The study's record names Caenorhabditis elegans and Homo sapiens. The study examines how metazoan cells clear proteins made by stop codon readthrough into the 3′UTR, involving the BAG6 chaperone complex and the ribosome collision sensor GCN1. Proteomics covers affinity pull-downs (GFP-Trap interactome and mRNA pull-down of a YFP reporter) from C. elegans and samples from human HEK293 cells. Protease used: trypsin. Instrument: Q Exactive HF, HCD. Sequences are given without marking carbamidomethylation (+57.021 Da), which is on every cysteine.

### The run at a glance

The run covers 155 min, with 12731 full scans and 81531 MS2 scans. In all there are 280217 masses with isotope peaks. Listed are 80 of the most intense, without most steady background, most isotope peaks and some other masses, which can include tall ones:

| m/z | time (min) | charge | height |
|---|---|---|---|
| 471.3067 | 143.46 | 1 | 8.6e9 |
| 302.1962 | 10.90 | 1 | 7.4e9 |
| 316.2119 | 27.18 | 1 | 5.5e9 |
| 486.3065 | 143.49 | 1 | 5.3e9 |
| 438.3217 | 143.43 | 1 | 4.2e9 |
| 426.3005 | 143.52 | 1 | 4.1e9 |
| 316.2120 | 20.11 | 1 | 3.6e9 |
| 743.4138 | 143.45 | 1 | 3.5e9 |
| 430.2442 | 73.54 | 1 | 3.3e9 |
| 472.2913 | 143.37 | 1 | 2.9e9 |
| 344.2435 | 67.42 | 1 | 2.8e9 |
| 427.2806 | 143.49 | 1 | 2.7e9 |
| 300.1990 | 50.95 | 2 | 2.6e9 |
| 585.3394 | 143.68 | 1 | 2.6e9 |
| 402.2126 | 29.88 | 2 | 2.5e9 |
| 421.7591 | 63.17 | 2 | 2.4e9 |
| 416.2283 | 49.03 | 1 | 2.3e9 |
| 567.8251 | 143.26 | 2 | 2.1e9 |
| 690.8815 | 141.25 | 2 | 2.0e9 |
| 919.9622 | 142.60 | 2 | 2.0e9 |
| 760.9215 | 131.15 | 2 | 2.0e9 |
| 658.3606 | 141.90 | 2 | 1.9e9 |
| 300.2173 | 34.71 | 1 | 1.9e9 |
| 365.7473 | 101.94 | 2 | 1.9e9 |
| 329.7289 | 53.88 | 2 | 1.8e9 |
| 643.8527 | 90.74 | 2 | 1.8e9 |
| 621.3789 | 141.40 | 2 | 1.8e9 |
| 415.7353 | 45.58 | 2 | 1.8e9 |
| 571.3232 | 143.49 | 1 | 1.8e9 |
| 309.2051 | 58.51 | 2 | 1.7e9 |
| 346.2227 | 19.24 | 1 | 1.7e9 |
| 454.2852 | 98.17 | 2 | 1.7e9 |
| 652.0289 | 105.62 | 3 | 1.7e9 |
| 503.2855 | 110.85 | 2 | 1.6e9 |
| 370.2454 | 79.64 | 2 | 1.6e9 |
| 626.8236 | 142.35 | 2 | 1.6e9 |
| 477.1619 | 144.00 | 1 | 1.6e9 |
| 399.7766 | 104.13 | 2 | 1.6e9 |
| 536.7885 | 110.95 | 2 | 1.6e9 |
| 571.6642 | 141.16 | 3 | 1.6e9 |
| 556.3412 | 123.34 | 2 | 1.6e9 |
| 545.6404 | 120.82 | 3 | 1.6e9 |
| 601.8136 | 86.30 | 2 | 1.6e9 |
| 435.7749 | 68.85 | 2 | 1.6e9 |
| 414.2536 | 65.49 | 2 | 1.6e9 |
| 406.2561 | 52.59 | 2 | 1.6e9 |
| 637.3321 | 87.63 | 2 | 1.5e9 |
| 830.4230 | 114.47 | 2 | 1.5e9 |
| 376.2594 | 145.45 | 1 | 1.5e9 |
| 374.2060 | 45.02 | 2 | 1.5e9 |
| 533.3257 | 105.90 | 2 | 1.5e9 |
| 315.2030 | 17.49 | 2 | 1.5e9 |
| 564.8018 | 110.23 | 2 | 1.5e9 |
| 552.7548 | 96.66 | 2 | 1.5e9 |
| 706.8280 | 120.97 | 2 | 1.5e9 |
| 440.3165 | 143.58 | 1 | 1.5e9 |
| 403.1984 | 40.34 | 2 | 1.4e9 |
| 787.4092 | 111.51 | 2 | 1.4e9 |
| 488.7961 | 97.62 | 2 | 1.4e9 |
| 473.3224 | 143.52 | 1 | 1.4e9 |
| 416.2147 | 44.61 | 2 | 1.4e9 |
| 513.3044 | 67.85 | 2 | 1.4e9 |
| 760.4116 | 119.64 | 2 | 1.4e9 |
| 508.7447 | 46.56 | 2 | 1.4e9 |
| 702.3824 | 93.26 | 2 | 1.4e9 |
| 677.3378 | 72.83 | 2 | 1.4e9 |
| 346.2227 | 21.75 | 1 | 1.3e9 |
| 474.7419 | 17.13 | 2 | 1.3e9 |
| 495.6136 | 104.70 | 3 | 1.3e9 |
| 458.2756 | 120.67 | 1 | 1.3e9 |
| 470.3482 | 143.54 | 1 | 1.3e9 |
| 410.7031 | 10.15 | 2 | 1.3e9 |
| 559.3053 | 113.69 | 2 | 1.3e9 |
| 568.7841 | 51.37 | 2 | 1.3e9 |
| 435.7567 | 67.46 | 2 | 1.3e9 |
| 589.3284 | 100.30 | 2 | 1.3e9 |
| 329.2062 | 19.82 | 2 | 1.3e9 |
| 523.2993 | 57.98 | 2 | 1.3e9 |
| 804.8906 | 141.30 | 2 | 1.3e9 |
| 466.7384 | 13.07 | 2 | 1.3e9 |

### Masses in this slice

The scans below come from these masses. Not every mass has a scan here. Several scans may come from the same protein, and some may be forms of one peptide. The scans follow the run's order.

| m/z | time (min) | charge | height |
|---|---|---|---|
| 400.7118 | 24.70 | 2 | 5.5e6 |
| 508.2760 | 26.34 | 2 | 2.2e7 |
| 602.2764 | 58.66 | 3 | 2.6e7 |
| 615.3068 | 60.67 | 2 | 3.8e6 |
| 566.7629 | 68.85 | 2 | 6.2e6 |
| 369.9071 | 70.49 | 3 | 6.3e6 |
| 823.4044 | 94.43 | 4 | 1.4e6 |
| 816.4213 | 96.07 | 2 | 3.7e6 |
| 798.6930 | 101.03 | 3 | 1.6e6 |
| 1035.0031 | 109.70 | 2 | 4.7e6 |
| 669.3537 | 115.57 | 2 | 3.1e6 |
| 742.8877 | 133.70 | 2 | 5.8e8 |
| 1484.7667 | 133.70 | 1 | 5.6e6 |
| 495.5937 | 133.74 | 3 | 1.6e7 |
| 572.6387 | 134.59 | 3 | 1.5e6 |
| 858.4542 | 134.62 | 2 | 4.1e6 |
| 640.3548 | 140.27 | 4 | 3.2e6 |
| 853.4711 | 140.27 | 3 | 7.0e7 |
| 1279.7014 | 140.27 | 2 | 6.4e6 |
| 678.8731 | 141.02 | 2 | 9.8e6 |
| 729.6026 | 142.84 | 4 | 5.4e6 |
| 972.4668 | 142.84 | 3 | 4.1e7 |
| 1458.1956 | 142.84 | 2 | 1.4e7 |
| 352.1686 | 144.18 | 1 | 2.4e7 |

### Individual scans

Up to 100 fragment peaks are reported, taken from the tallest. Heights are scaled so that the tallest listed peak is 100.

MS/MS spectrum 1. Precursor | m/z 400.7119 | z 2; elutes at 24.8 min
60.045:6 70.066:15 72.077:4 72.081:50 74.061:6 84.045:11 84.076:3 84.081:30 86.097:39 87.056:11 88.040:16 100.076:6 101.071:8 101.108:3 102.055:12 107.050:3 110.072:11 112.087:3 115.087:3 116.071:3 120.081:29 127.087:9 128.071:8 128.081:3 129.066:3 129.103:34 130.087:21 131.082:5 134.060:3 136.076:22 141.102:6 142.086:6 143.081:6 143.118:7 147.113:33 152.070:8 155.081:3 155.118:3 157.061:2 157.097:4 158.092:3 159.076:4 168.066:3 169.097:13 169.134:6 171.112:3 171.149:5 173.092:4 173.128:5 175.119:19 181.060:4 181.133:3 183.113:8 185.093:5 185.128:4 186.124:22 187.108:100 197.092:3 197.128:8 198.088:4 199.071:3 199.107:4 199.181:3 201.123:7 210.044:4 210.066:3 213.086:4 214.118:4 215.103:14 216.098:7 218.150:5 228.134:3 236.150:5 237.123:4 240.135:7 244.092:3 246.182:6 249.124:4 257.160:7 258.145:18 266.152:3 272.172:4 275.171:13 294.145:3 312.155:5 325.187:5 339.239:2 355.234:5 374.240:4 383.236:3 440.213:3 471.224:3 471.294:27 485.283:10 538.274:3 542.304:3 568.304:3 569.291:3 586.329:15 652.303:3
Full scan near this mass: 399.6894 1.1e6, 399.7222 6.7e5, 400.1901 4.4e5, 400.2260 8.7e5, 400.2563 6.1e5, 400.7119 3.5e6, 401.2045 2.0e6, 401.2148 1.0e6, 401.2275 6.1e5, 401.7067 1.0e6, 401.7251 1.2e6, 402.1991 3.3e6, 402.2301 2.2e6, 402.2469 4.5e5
Sequence: DVDPVQK (prob. 80%); alternatively other (prob. 20%)
Matched peaks: a2 at 187.108; Imm-V at 72.081; y1-18 at 129.103; y1 at 147.113; Imm-K-17 at 84.081; y4 at 471.294; y1-17 at 130.087; y2-17 at 258.145; a1 at 88.040; Imm-P at 70.066; b2 at 215.103; y2 at 275.171; Imm-Q-17 at 84.045; Imm-Q at 101.071; y2-18 at 257.160; PVQ internal at 325.187; VDP internal at 312.155; y4^2 at 236.150; y3 at 374.240; DPVQ internal at 440.213; b2-18 at 197.092; y5-17 at 569.291; y5-18 at 568.304; Imm-K at 101.108

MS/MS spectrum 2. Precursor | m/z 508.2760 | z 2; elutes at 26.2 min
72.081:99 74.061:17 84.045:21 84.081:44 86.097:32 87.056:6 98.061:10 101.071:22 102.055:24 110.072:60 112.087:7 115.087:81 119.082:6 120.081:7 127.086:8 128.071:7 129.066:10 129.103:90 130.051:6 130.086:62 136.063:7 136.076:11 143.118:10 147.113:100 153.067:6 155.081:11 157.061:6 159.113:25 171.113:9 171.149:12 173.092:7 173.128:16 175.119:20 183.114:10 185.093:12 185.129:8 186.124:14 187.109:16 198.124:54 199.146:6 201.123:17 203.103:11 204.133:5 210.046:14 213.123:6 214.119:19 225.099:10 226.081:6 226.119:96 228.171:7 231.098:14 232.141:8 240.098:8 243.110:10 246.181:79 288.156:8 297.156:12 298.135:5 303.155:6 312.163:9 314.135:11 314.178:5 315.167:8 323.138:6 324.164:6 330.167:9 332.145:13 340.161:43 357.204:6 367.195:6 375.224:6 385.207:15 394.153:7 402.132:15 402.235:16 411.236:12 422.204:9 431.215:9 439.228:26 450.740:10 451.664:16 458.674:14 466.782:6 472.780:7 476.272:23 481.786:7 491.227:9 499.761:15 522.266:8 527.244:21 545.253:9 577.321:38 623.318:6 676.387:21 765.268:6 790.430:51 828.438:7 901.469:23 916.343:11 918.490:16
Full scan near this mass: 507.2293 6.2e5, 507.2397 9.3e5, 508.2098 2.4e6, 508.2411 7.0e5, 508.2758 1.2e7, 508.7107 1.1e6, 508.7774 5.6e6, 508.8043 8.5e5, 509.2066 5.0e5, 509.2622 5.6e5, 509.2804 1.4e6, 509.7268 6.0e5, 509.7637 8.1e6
Sequence: PQNVTTEVK (prob. 99%)
Matched peaks: y1 at 147.113; Imm-V at 72.081; b2 at 226.119; y1-18 at 129.103; y2 at 246.181; y1-17 at 130.086; a2 at 198.124; y7 at 790.430; Imm-K-17 at 84.081; b3 at 340.161; y5 at 577.321; b4 at 439.228; Imm-E at 102.055; y4 at 476.272; y8-17 at 901.469; Imm-Q at 101.071; Imm-E-18 at 84.045; y6 at 676.387; NV internal at 214.119; VT internal at 201.123; Imm-T at 74.061; VT-28 internal at 173.128; y8 at 918.490; prec-17^2 at 499.761; NV-28 internal at 186.124; TE internal at 231.098; TTE internal at 332.145; TT-18 internal at 185.093; a4 at 411.236; NVT-18 internal at 297.156; TTE-18 internal at 314.135; TT internal at 203.103; VT-18 internal at 183.114; y8-18^2 at 450.740; QN internal at 243.110; a3 at 312.163; TEV internal at 330.167; b4-17 at 422.204; VTTE internal at 431.215; b5-18 at 522.266; NVT internal at 315.167; y2-18 at 228.171; b3-17 at 323.138; y3 at 375.224; b6-18 at 623.318; Imm-N at 87.056

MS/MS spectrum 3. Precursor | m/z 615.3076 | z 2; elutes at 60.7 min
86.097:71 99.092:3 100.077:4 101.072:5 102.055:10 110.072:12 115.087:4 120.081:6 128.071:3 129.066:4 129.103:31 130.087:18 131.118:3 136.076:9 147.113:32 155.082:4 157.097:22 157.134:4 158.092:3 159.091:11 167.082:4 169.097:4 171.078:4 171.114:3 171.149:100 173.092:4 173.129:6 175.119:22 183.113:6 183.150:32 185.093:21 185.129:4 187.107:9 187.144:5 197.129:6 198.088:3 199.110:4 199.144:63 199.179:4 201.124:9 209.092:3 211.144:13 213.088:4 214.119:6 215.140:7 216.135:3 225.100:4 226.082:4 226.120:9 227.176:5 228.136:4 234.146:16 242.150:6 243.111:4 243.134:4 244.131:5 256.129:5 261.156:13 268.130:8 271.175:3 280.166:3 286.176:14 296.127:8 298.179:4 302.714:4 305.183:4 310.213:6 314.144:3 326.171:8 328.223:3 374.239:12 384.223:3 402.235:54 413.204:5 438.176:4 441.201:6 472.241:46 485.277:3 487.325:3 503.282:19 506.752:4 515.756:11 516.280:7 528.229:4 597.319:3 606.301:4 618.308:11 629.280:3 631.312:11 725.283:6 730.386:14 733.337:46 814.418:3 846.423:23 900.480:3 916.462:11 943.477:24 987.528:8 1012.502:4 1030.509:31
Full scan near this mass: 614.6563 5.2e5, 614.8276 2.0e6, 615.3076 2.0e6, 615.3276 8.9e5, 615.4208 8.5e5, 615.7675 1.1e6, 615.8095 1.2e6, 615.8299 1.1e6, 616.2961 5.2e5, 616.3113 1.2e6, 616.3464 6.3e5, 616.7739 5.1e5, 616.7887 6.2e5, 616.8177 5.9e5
Sequence: QNAWVDQVNR (prob. 90%)
Matched peaks: y1 at 175.119; y6 at 730.386; y7 at 916.462; Imm-W at 159.091; y5 at 631.312; y4 at 516.280; a1 at 101.072; b2 at 243.111; b2-17 at 226.082; prec-18^2 at 606.301; b2-18 at 225.100; b3 at 314.144; y1-17 at 158.092

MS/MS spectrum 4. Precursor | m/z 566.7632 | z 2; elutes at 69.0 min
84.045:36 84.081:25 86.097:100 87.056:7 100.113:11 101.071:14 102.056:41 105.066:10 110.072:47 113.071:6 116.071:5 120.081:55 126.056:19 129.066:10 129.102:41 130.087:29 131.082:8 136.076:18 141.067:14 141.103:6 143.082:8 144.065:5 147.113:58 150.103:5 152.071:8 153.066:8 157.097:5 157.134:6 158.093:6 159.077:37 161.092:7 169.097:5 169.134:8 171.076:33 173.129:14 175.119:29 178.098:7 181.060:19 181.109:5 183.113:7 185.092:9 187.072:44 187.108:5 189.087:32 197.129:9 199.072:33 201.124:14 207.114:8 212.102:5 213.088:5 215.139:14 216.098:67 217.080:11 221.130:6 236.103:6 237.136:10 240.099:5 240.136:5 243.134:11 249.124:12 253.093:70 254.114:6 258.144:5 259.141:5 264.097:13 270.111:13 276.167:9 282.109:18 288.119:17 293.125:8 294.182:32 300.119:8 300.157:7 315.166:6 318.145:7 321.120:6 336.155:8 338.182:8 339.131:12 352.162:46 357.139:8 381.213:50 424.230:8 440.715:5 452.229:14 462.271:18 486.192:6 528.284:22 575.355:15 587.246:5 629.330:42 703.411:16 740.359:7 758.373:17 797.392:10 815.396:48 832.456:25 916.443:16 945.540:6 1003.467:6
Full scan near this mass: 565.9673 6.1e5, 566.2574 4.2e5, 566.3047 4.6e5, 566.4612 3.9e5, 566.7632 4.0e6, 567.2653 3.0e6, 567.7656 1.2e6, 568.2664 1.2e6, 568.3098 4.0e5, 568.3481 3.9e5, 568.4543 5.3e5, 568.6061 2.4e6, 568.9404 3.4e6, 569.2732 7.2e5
Sequence: ESTGETFSFK (prob. 99%)
Matched peaks: y1 at 147.113; Imm-F at 120.081; y3 at 381.213; y7 at 815.396; y5 at 629.330; y1-18 at 129.102; a1 at 102.056; Imm-E-18 at 84.045; b2-18 at 199.072; y2 at 294.182; a2 at 189.087; y1-17 at 130.087; Imm-K-17 at 84.081; y4 at 528.284; TGE internal at 288.119; y6 at 758.373; y8 at 916.443; TGE-18 internal at 270.111; b2 at 217.080; y7-18 at 797.392; b3-18 at 300.119; TFS internal at 336.155; b4-18 at 357.139; TFS-18 internal at 318.145; y6-18 at 740.359; y9 at 1003.467; y5^2 at 315.166
Probable second peptide in the scan: GEIEQLSVTR, charge 2, m/z 566.31; its peaks: y1 at 175.119; b2 at 187.072; y2 at 276.167; b3 at 300.157; y4 at 462.271; y5 at 575.355; y6 at 703.411; y7 at 832.456; y8 at 945.540

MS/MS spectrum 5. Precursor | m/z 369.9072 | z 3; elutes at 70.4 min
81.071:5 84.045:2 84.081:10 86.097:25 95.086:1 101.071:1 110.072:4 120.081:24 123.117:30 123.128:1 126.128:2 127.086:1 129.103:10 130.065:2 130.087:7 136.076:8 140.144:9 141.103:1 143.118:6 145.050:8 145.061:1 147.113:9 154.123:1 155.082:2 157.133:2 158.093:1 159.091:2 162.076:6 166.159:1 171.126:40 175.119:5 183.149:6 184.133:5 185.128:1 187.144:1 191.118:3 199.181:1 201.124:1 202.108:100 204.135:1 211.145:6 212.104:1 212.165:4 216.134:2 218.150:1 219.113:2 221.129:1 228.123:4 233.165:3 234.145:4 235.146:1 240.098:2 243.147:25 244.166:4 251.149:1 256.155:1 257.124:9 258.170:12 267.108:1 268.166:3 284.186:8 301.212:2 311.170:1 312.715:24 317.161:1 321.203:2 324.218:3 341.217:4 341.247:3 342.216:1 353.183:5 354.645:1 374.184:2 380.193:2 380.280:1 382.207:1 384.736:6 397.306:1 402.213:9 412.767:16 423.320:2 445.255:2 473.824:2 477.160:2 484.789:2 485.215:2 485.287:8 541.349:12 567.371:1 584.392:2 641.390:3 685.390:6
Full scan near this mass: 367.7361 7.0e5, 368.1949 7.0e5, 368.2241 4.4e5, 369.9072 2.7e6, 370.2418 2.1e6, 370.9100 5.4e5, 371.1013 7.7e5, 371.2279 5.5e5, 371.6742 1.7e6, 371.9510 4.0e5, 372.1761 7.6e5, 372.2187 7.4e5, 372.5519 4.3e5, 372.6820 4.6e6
Sequence: unknown

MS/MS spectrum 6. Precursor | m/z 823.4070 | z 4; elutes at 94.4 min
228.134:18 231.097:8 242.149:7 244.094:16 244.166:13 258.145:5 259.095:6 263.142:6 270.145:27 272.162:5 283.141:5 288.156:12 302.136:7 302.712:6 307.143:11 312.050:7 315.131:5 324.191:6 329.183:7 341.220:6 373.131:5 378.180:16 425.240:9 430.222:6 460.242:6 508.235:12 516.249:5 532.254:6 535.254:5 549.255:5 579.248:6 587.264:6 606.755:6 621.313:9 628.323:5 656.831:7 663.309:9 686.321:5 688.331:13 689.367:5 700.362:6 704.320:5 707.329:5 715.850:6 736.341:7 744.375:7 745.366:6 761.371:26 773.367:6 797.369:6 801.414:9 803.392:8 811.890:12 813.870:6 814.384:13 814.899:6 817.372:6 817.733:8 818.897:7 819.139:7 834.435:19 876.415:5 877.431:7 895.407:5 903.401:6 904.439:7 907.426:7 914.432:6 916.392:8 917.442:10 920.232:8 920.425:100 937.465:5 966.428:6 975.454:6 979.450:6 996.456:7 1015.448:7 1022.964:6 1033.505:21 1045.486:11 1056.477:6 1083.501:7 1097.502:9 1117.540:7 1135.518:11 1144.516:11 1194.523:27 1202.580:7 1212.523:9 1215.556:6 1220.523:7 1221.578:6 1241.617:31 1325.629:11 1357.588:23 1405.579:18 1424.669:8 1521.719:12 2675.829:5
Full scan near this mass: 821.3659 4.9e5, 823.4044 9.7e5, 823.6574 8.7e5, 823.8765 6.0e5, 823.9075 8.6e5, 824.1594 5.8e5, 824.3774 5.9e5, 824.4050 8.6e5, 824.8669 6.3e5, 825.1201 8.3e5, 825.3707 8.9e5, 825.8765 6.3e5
Sequence: QVIIM[Oxidation]NHPGQISNGYTPVLDCHTAHIACK (prob. 80%); alternatively QVIIMNHP[Oxidation]GQISNGYTPVLDCHTAHIACK (prob. 10%); alternatively other (prob. 10%)
Matched peaks, taking the likeliest candidate: y8-17 at 920.425; y10-18 at 1194.523; y13^2 at 761.371; b7-18 at 834.435; b2 at 228.134; y3 at 378.180; y13 at 1521.719; y14^2 at 811.890; y2 at 307.143; y11 at 1325.629; y9 at 1097.502; y10 at 1212.523; y11^2 at 663.309; PVLD internal at 425.240; y14-17^2 at 803.392; y12 at 1424.669; b10-17 at 1117.540; QIS internal at 329.183; prec-18^4 at 818.897; prec-17^4 at 819.139; b14-18^2 at 744.375; b3-17 at 324.191; b3 at 341.220; y10^2 at 606.755; PGQ internal at 283.141; y9^2 at 549.255; y8 at 937.465; y12-17^2 at 704.320; y5 at 628.323; b16-18^2 at 876.415

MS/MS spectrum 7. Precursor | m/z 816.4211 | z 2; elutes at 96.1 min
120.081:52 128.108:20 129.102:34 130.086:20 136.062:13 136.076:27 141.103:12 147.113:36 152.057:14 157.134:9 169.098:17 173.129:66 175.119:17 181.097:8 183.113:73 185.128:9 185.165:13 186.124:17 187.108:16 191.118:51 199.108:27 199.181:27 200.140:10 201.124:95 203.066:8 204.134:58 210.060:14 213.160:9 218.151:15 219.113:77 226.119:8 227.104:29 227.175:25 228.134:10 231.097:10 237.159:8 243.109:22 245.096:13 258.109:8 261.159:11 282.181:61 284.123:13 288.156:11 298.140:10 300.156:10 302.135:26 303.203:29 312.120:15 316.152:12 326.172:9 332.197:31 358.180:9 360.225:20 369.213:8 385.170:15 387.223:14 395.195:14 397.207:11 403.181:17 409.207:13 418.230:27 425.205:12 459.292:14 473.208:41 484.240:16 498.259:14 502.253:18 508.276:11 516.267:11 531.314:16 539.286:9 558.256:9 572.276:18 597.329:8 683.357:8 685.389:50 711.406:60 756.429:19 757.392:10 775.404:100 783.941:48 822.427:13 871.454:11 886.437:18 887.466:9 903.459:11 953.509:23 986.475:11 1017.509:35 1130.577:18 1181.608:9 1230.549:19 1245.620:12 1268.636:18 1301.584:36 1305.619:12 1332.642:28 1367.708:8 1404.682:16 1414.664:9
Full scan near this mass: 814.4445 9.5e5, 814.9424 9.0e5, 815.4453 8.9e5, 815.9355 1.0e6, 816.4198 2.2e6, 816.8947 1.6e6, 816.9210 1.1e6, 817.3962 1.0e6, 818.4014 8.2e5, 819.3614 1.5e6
Sequence: VTVSDINQPM[Oxidation]LDVGK (prob. 99%)
Matched peaks: y7 at 775.404; b2 at 201.124; b2-18 at 183.113; a2 at 173.129; b3-18 at 282.181; y7-64 at 711.406; y2 at 204.134; PM[Oxidation]LD internal at 473.208; y1 at 147.113; y9 at 1017.509; y1-18 at 129.102; y3 at 303.203; y12 at 1332.642; y4 at 418.230; VSD internal at 302.135; y9-64 at 953.509; y1-17 at 130.086; PM[Oxidation]LDV internal at 572.276; y8-17 at 886.437; y10 at 1130.577; b5 at 502.253; y2-18 at 186.124; TVSD internal at 403.181; y5 at 531.314; y2-17 at 187.108; b5-18 at 484.240; b4 at 387.223; VSD-18 internal at 284.123; SDI internal at 316.152; y11 at 1245.620; y8 at 903.459; TVS internal at 288.156; SDI-18 internal at 298.140; y7-18 at 757.392; PM[Oxidation]L internal at 358.180; b4-18 at 369.213; b6-18 at 597.329
Probable second peptide in the scan: AFIADEDDAPEVNVK, charge 2, m/z 816.89; its peaks: b2 at 219.113; b3 at 332.197; y3 at 360.225; y4 at 459.292; y6 at 685.389; y7 at 756.429; y8 at 871.454; y9 at 986.475; y11 at 1230.549; y12 at 1301.584; y13 at 1414.664

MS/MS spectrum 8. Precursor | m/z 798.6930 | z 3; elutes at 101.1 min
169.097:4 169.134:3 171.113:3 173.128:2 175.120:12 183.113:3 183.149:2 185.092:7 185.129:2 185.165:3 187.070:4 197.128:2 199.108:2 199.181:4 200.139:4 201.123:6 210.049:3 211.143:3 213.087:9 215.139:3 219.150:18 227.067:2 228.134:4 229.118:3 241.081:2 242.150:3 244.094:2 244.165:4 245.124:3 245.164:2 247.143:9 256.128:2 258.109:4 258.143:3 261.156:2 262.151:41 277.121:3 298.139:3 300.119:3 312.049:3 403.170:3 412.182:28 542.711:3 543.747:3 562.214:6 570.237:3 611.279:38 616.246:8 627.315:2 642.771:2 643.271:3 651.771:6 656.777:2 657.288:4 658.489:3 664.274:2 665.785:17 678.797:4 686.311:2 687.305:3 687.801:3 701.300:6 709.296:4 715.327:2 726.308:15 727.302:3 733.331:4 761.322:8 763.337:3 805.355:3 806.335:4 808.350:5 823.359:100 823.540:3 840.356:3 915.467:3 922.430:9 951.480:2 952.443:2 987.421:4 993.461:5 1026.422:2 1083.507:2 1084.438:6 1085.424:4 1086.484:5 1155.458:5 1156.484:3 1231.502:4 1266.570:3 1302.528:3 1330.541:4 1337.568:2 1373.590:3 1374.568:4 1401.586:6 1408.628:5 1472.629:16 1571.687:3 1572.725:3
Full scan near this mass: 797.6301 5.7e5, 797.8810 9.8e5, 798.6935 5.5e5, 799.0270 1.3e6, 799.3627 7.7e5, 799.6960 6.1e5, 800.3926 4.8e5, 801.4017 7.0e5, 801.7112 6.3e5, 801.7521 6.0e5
Sequence: VFEM[Oxidation]THPEVEDAAVPDSFDSR (prob. 99%)
Matched peaks: y7 at 823.359; y2 at 262.151; y5 at 611.279; y7^2 at 412.182; a2 at 219.150; b11^2 at 665.785; b13 at 1472.629; y6 at 726.308; y1 at 175.120; y8 at 922.430; PD internal at 213.087; b2 at 247.143; b6 at 761.322; PD-28 internal at 185.092; PDSFD internal at 562.214; EV-28 internal at 201.123; b12^2 at 701.300; b12 at 1401.586; b13-64 at 1408.628; y15-18^2 at 808.350; b9 at 1086.484; y9 at 993.461; b11 at 1330.541; b8 at 987.421; DAA internal at 258.109; a6 at 733.331; DA internal at 187.070; y7-17 at 806.335; VP-28 internal at 169.134; PDS internal at 300.119; y7-18 at 805.355; PEVED internal at 570.237; AAV internal at 242.150; b14 at 1571.687; b7-18 at 840.356; y7-18^2 at 403.170; AV internal at 171.113; EV internal at 229.118; b9^2 at 543.747; y2-17 at 245.124; VP internal at 197.128; b11-18^2 at 656.777

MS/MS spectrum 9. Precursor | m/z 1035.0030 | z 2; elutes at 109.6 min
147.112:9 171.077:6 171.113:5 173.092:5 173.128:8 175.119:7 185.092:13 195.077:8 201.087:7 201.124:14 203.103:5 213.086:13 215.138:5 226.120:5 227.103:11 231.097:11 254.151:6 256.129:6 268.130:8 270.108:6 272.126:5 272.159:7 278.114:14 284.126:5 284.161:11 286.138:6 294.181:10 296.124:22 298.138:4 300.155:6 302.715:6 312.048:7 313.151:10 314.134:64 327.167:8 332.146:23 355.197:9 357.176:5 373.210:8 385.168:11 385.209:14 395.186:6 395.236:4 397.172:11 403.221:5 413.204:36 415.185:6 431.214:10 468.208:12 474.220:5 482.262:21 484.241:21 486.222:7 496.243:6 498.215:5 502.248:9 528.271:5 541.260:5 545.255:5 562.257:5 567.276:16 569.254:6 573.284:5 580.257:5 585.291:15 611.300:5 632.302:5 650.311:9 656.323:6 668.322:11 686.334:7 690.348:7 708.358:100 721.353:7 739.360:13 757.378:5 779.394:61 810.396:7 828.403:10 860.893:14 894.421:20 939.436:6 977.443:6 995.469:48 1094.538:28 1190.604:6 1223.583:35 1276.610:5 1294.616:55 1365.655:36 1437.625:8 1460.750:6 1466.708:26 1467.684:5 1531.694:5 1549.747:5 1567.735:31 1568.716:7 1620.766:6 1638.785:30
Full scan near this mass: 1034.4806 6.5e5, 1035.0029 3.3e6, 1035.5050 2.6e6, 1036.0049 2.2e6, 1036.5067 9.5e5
Sequence: ETTVATTAAEVTDAPESTFK (prob. 99%)
Matched peaks: y6 at 708.358; b3-18 at 314.134; y7 at 779.394; y12 at 1294.616; y9 at 995.469; y13 at 1365.655; b4-18 at 413.204; y11 at 1223.583; y15 at 1567.735; y16 at 1638.785; y10 at 1094.538; y14 at 1466.708; b3 at 332.146; b5-18 at 484.241; y4 at 482.262; y8 at 894.421; b6-18 at 585.291; TV internal at 201.124; b2-18 at 213.086; b2 at 231.097; PE internal at 227.103; b9-18 at 828.403; y2 at 294.181; b4 at 431.214; y1 at 147.112; b5 at 502.248; TTVA internal at 373.210; TV-28 internal at 173.128; y6-18 at 690.348; b7-18 at 686.334; AE internal at 201.087; TVA internal at 272.159; y16-18 at 1620.766; PEST internal at 415.185; AEV internal at 300.155; TVA-18 internal at 254.151; y15-18 at 1549.747; DAP internal at 284.126; y5 at 611.300; AAE internal at 272.126; AT internal at 173.092; a2 at 203.103; VA internal at 171.113; a4 at 403.221; b8-18 at 757.378; y12-18 at 1276.610; APE internal at 298.138

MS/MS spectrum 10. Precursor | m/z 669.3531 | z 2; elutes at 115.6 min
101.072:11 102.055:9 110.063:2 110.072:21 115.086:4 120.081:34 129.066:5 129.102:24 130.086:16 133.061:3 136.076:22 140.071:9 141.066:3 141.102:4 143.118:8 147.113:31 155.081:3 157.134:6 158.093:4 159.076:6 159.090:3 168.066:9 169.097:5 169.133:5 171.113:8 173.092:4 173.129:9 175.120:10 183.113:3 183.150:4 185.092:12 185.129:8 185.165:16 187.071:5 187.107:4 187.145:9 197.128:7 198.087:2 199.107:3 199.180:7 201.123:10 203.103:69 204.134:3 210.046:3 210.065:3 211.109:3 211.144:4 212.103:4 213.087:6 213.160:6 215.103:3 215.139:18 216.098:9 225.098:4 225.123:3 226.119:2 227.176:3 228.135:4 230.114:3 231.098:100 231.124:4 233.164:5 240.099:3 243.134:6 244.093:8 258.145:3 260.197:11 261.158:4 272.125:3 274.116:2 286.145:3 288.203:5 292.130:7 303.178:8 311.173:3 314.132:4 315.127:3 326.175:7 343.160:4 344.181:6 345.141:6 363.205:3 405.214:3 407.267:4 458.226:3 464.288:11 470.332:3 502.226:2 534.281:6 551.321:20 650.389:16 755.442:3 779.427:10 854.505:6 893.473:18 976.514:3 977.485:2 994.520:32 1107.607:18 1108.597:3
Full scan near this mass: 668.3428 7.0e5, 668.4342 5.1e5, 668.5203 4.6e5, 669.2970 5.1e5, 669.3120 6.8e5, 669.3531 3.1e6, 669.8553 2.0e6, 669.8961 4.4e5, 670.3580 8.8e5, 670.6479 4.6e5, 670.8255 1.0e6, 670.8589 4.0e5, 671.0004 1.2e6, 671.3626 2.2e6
Sequence: TEITNEVSGFIK (prob. 99%)
Matched peaks: b2 at 231.098; a2 at 203.103; Imm-F at 120.081; y9 at 994.520; y1 at 147.113; y1-18 at 129.102; y5 at 551.321; IT internal at 215.139; y10 at 1107.607; y8 at 893.473; y1-17 at 130.086; y6 at 650.389; y4 at 464.288; y2 at 260.197; y7 at 779.427; IT-28 internal at 187.145; Imm-E at 102.055; TN internal at 216.098; NE internal at 244.093; IT-18 internal at 197.128; SGF internal at 292.130; b3-18 at 326.175; b3 at 344.181; EI internal at 243.134; b2-18 at 213.087; TNE internal at 345.141; VS-18 internal at 169.097; FI-28 internal at 233.164; VS internal at 187.107; y3 at 407.267; FI internal at 261.158; NEV internal at 343.160; EI-18 internal at 225.123; y9-18 at 976.514; EITN internal at 458.226; SGFI internal at 405.214; y9-17 at 977.485; TN-18 internal at 198.087; SGF-18 internal at 274.116

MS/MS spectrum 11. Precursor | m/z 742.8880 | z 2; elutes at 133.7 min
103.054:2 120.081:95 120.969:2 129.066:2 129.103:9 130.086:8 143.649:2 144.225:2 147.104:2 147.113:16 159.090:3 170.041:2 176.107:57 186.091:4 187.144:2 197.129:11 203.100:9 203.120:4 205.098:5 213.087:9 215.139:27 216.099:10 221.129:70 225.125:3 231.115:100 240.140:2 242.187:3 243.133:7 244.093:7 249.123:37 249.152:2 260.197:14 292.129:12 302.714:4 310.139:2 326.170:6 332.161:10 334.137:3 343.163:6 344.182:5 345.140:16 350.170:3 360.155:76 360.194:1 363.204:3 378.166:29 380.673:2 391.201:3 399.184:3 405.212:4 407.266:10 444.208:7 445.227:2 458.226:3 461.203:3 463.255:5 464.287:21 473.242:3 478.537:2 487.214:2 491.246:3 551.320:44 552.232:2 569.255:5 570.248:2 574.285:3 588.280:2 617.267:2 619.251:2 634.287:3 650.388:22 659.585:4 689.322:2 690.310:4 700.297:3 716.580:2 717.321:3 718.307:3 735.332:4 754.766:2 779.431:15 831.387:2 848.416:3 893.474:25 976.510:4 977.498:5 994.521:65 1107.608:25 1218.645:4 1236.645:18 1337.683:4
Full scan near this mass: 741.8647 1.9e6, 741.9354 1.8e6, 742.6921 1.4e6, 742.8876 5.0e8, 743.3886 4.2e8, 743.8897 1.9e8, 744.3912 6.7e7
Compared with scan 10, the neutral mass is about 147.07 Da heavier. Shared peaks include that scan's y3, y4, y5, y6, y7, y8, y9 and y10. Moved by the same mass: scan 10's b2 to 378.166 (b3 here), b3 to 491.246 (b4 here).
Sequence: FTEITNEVSGFIK (prob. 99%)
Matched peaks: b2-18 at 231.115; Imm-F at 120.081; b3-18 at 360.155; a2 at 221.129; y9 at 994.521; y5 at 551.320; b2 at 249.123; b3 at 378.166; IT internal at 215.139; y8 at 893.474; y10 at 1107.608; y6 at 650.388; y4 at 464.287; y11 at 1236.645; y1 at 147.113; TNE internal at 345.140; y7 at 779.431; y2 at 260.197; SGF internal at 292.129; IT-18 internal at 197.129; y3 at 407.266; TN internal at 216.099; y1-18 at 129.103; y1-17 at 130.086; TNEV internal at 444.208; EI internal at 243.133; NE internal at 244.093; NEV internal at 343.163; TEI-18 internal at 326.170; a4 at 463.255; y9-17 at 977.498; GF internal at 205.098; TEI internal at 344.182; y12 at 1337.683; SGFI internal at 405.212; y11-18 at 1218.645; y9-18 at 976.510; EI-18 internal at 225.125; b4 at 491.246; EITN internal at 458.226; b4-18 at 473.242; VSGF internal at 391.201; b5-18 at 574.285; y2-18 at 242.187; a3 at 350.170; IT-28 internal at 187.144; TEIT internal at 445.227

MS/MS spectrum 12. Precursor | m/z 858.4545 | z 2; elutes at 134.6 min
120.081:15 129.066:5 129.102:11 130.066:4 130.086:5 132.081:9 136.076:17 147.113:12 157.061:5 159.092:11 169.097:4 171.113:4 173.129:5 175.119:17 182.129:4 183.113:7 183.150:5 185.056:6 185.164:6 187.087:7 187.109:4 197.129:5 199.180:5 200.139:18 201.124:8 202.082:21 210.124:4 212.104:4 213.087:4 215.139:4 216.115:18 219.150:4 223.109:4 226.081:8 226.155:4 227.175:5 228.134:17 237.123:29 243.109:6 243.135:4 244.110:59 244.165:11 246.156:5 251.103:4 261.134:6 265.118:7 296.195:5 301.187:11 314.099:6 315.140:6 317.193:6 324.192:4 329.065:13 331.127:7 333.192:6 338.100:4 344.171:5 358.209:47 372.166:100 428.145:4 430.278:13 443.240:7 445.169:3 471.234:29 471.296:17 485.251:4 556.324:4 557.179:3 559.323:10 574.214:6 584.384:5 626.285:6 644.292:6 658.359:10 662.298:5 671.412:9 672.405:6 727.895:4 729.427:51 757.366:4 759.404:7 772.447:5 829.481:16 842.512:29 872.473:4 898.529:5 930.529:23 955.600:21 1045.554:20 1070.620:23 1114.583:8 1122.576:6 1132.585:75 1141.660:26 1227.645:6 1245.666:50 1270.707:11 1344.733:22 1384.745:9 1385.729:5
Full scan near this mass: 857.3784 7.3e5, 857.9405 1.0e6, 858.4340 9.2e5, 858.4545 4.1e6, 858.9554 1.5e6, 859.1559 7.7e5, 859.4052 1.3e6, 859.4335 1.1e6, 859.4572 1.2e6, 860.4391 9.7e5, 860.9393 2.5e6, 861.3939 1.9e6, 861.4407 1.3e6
Sequence: GWQVISDTGTSLIGGPK (prob. 99%)
Matched peaks: b3 at 372.166; y12 at 1132.585; b2 at 244.110; y13 at 1245.666; y4 at 358.209; b4 at 471.234; y10 at 930.529; y14 at 1344.733; y11 at 1045.554; a2 at 216.115; QV-28 internal at 200.139; QV internal at 228.134; y5 at 471.296; y9 at 829.481; y1 at 147.113; y1-18 at 129.102; Imm-W at 159.092; y2 at 244.165; y3 at 301.187; y7 at 671.412; IS internal at 201.124; y12-18 at 1114.583; IS-18 internal at 183.113; a4 at 443.240; y13-18 at 1227.645; LI-28 internal at 199.180; y1-17 at 130.086; y8 at 772.447; IS-28 internal at 173.129; LI internal at 227.175; a3 at 344.171; y6 at 584.384; IG internal at 171.113; y2-18 at 226.155; y15-18^2 at 727.895; GGP internal at 212.104

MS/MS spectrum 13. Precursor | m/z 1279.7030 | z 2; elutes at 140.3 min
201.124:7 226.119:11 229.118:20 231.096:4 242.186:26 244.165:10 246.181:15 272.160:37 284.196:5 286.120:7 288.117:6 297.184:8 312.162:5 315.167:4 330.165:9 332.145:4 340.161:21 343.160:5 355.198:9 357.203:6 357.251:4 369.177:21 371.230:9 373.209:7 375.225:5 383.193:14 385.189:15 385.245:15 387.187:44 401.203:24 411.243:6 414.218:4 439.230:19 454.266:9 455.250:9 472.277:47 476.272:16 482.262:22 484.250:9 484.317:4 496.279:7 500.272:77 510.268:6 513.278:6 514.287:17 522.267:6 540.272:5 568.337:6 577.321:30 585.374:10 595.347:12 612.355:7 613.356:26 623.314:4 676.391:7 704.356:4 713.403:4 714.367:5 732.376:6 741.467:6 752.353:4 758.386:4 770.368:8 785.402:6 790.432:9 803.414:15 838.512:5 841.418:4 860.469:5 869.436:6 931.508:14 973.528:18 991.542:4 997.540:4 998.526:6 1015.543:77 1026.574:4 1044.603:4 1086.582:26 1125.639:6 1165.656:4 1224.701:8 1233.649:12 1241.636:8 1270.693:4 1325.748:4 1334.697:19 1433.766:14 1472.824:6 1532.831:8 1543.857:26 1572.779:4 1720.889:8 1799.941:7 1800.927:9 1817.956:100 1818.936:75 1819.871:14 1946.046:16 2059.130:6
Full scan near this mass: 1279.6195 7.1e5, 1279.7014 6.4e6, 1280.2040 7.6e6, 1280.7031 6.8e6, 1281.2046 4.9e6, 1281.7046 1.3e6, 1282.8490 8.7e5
Relative to scan 2, this peptide measures about 1542.85 Da heavier. The peaks in common include that scan's y2, y3, y4, y5, y6 and y7.
Sequence: VETGIIKPGMVVTFAPQNVTTEVK (prob. 99%)
Matched peaks: y17 at 1817.956; b5 at 500.272; y9 at 1015.543; a5 at 472.277; b4 at 387.187; TGI internal at 272.160; y5 at 577.321; y10 at 1086.582; b15 at 1543.857; IK internal at 242.186; b6 at 613.356; ETGI internal at 401.203; b5-18 at 482.262; b4-18 at 369.177; PQN internal at 340.161; b2 at 229.118; PQNV internal at 439.230; y12 at 1334.697; y18^2 at 973.528; y18 at 1946.046; y4 at 476.272; PGMV internal at 385.189; y2 at 246.181; TGII internal at 385.245; y13 at 1433.766; y11 at 1233.649; b6-18 at 595.347; PQ internal at 226.119; b3 at 330.165; y17-17 at 1800.927; y7 at 790.432; y14 at 1532.831; y16 at 1720.889; b12 at 1224.701; y6 at 676.391; y17-18 at 1799.941; PGM internal at 286.120; a2 at 201.124; b14 at 1472.824; ETG internal at 288.117; b11 at 1125.639; y9-17 at 998.526; y19 at 2059.130; b8 at 838.512; y3 at 375.225; GII internal at 284.196; prec-18^2 at 1270.693; y9-18 at 997.540; b13 at 1325.748; b19^2 at 991.542; ET internal at 231.096; NVT internal at 315.167; b10 at 1026.574; TTE internal at 332.145; y22^2 at 1165.656; KPGM internal at 414.218

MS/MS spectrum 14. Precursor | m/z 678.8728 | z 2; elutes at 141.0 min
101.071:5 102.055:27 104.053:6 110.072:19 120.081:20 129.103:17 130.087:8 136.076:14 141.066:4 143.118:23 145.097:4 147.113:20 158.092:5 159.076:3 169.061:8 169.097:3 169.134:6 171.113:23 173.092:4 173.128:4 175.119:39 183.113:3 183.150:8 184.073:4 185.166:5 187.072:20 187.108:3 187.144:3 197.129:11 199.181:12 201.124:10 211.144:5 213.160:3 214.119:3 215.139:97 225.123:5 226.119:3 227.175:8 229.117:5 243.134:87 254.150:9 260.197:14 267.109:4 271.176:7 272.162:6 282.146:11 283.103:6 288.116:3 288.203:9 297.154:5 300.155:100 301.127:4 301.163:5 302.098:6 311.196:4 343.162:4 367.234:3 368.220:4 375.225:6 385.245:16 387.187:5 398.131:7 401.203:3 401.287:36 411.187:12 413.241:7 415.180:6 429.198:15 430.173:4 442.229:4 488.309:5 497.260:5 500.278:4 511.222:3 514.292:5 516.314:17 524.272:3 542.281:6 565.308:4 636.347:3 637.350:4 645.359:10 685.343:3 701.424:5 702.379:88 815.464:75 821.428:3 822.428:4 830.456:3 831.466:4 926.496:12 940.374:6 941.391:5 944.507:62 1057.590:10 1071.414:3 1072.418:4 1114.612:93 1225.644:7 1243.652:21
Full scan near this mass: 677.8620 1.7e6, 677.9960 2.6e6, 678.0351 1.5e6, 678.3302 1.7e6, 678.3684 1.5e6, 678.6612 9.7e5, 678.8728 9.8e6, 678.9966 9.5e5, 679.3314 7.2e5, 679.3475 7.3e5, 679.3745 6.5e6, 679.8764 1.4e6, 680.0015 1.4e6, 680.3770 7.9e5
Sequence: IEGLELGEDILR (prob. 99%)
Matched peaks: b3 at 300.155; a2 at 215.139; y10 at 1114.612; y6 at 702.379; b2 at 243.134; y7 at 815.464; y8 at 944.507; y1 at 175.119; y3 at 401.287; Imm-E at 102.055; GL internal at 171.113; GL-28 internal at 143.118; y11 at 1243.652; EG internal at 187.072; y4 at 516.314; a4 at 385.245; EGLE internal at 429.198; y8-18 at 926.496; IL-28 internal at 199.181; b3-18 at 282.146; y5 at 645.359; y9 at 1057.590; y2 at 288.203; EG-18 internal at 169.061; IL internal at 227.175; b4 at 413.241; y2-17 at 271.176; y11-18 at 1225.644; LGED internal at 415.180; GED internal at 302.098; a3 at 272.162; b5 at 542.281; DI internal at 229.117; b2-18 at 225.123; y1-17 at 158.092; EG-28 internal at 159.076; b5-18 at 524.272
Probable second peptide in the scan: VTADVGVTSAPVINAAGVFSR, charge 3, m/z 677.70; its peaks: b2 at 201.124; b4 at 387.187; y5 at 565.308; y6 at 636.347; y8 at 821.428

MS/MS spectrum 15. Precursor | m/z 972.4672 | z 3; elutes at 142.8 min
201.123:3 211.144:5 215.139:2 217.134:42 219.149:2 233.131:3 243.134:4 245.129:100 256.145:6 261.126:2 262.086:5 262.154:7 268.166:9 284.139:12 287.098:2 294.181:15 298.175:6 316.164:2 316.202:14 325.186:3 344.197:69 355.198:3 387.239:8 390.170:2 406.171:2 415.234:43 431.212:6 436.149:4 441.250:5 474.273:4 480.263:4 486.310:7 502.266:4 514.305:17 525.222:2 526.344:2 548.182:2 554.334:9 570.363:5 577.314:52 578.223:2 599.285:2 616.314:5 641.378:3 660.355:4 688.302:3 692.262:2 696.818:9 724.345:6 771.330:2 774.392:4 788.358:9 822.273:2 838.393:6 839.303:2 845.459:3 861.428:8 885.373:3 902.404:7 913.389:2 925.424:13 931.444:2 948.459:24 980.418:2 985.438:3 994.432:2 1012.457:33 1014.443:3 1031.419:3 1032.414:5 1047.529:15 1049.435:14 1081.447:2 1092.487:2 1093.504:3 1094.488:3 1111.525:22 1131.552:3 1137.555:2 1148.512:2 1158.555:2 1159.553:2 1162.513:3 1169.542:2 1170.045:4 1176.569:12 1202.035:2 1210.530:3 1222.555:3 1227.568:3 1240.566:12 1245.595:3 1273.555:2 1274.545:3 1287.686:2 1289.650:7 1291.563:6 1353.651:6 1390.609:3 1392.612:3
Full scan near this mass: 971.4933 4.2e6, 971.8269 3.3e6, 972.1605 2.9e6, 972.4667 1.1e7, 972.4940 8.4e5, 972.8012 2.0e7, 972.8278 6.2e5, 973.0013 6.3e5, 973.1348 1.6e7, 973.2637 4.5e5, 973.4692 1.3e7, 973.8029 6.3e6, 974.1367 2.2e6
Sequence: AVPFVPISGFNGDNM[Oxidation]LEVSSNM[Oxidation]PWFK (prob. 99%)
Matched peaks: VPF internal at 344.197; y4 at 577.314; b4 at 415.234; y8 at 1012.457; y8-64 at 948.459; y9 at 1111.525; b5 at 514.305; y9-64 at 1047.529; y2 at 294.181; y7 at 925.424; y10-64 at 1176.569; y10 at 1240.566; PFVPI internal at 554.334; b3 at 268.166; a4 at 387.239; y7-64 at 861.428; a5 at 486.310; y11-64 at 1289.650; y11 at 1353.651; y6 at 838.393; PIS internal at 298.175; y5 at 724.345; PISGFN internal at 616.314; PFVP internal at 441.250; y5-64 at 660.355; y3 at 480.263; SSNM[Oxidation] internal at 436.149; y6-64 at 774.392; PISGF internal at 502.266; y15-17^2 at 885.373; PISG internal at 355.198; y9-17 at 1094.488; y10-18 at 1222.555; M[Oxidation]LE internal at 390.170; SGFN internal at 406.171; NGD internal at 287.098

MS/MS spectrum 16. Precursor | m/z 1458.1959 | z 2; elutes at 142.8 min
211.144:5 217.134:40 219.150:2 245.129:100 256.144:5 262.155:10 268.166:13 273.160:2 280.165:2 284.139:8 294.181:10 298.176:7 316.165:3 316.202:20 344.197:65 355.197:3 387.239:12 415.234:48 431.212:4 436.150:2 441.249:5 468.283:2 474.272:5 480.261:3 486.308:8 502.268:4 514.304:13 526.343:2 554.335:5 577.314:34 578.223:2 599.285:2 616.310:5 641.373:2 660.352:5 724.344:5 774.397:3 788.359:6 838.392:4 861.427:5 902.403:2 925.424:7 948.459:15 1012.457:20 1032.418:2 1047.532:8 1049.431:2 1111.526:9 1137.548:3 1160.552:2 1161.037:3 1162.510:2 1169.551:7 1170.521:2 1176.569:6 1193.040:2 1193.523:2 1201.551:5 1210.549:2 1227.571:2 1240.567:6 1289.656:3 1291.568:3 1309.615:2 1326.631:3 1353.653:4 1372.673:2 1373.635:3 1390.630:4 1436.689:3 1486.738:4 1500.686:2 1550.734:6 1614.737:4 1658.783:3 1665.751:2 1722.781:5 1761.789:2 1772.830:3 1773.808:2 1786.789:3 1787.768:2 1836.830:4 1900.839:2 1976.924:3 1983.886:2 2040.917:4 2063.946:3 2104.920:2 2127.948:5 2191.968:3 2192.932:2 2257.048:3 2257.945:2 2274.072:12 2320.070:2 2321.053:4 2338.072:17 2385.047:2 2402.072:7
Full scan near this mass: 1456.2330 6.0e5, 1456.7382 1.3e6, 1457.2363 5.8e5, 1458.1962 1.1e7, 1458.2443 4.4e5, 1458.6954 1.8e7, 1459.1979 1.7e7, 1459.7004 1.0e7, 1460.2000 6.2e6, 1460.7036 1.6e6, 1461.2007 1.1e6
The same neutral mass as scan 15, at another charge and at about the same time. Shared peaks include that scan's y4, y5, y6, y7, y8, y9, y10 and y11.
Sequence: AVPFVPISGFNGDNM[Oxidation]LEVSSNM[Oxidation]PWFK (prob. 99%)
Matched peaks: VPF internal at 344.197; b4 at 415.234; y4 at 577.314; y8 at 1012.457; y21-64 at 2338.072; y8-64 at 948.459; b5 at 514.304; b3 at 268.166; a4 at 387.239; y2 at 294.181; y9 at 1111.526; a5 at 486.308; y9-64 at 1047.532; y7 at 925.424; y21 at 2402.072; y21-64^2 at 1169.551; PIS internal at 298.176; y10 at 1240.567; y13-64 at 1550.734; y10-64 at 1176.569; PFVP internal at 441.249; y7-64 at 861.427; PISGFN internal at 616.310; y19-64 at 2127.948; y15-64 at 1722.781; PFVPI internal at 554.335; y5 at 724.344; y21^2 at 1201.551; y5-64 at 660.352; b22-18 at 2321.053; PISGF internal at 502.268; y16-64 at 1836.830; y6 at 838.392; y11 at 1353.653; y13 at 1614.737; y18-64 at 2040.917; y3 at 480.261; y11-64 at 1289.656; PISG internal at 355.197; y15 at 1786.789; y6-64 at 774.397; y12-64 at 1436.689; b16-17 at 1658.783; y21-17^2 at 1193.040; y18 at 2104.920; SSNM[Oxidation] internal at 436.150; y16 at 1900.839; y21-17 at 2385.047; PIS-18 internal at 280.165; y17-64 at 1983.886; y14-64 at 1665.751; y12 at 1500.686

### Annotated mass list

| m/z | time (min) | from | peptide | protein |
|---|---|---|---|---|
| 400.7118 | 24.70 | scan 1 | DVDPVQK (uncertain) | Transmembrane protein 199 (Q19259), if the peptide is right |
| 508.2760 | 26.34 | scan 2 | PQNVTTEVK | eef-1A.1 |
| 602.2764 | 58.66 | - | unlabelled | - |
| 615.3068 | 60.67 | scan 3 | QNAWVDQVNR | C16C10.8 |
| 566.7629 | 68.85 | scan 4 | ESTGETFSFK | Transmembrane protein 199 (Q19259) |
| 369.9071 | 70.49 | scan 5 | unlabelled | - |
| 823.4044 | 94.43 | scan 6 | QVIIM[Oxidation]NHPGQISNGYTPVLDCHTAHIACK (site uncertain) | eef-1A.1 |
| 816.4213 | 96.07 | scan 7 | VTVSDINQPM[Oxidation]LDVGK | coq-5 |
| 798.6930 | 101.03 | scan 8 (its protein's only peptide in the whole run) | VFEM[Oxidation]THPEVEDAAVPDSFDSR | cpr-9 (rests on one peptide) |
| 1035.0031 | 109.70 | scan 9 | ETTVATTAAEVTDAPESTFK | C16C10.8 |
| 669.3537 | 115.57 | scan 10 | TEITNEVSGFIK | eef-1A.1 |
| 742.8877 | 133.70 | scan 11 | FTEITNEVSGFIK | eef-1A.1 |
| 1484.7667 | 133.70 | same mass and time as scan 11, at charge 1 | FTEITNEVSGFIK | eef-1A.1 |
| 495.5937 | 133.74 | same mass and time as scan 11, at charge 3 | FTEITNEVSGFIK | eef-1A.1 |
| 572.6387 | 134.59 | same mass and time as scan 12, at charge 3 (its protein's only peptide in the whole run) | GWQVISDTGTSLIGGPK | asp-2 (rests on one peptide) |
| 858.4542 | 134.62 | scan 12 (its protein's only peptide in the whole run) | GWQVISDTGTSLIGGPK | asp-2 (rests on one peptide) |
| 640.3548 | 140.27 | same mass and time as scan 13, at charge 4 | VETGIIKPGMVVTFAPQNVTTEVK | eef-1A.1 |
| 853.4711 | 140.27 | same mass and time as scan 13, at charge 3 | VETGIIKPGMVVTFAPQNVTTEVK | eef-1A.1 |
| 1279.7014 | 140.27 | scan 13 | VETGIIKPGMVVTFAPQNVTTEVK | eef-1A.1 |
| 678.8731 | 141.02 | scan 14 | IEGLELGEDILR | clik-2 |
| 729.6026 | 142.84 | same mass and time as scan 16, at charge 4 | AVPFVPISGFNGDNM[Oxidation]LEVSSNM[Oxidation]PWFK | eef-1A.1 |
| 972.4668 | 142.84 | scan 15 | AVPFVPISGFNGDNM[Oxidation]LEVSSNM[Oxidation]PWFK | eef-1A.1 |
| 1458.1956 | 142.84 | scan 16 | AVPFVPISGFNGDNM[Oxidation]LEVSSNM[Oxidation]PWFK | eef-1A.1 |
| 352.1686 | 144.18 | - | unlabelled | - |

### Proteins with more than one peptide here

- Scans 2, 6, 10, 11, 13, 15 and 16: 6 peptides of Elongation factor 1-alpha (eef-1A.1, P53013). These scans cover residues 167-179, 187-212, 267-290 and 343-371 of its 463 residues.
- Scans 3 and 9: 2 peptides of Uncharacterized protein C16C10.8 (C16C10.8, Q09464). These scans cover residues 73-82 and 170-189 of its 253 residues.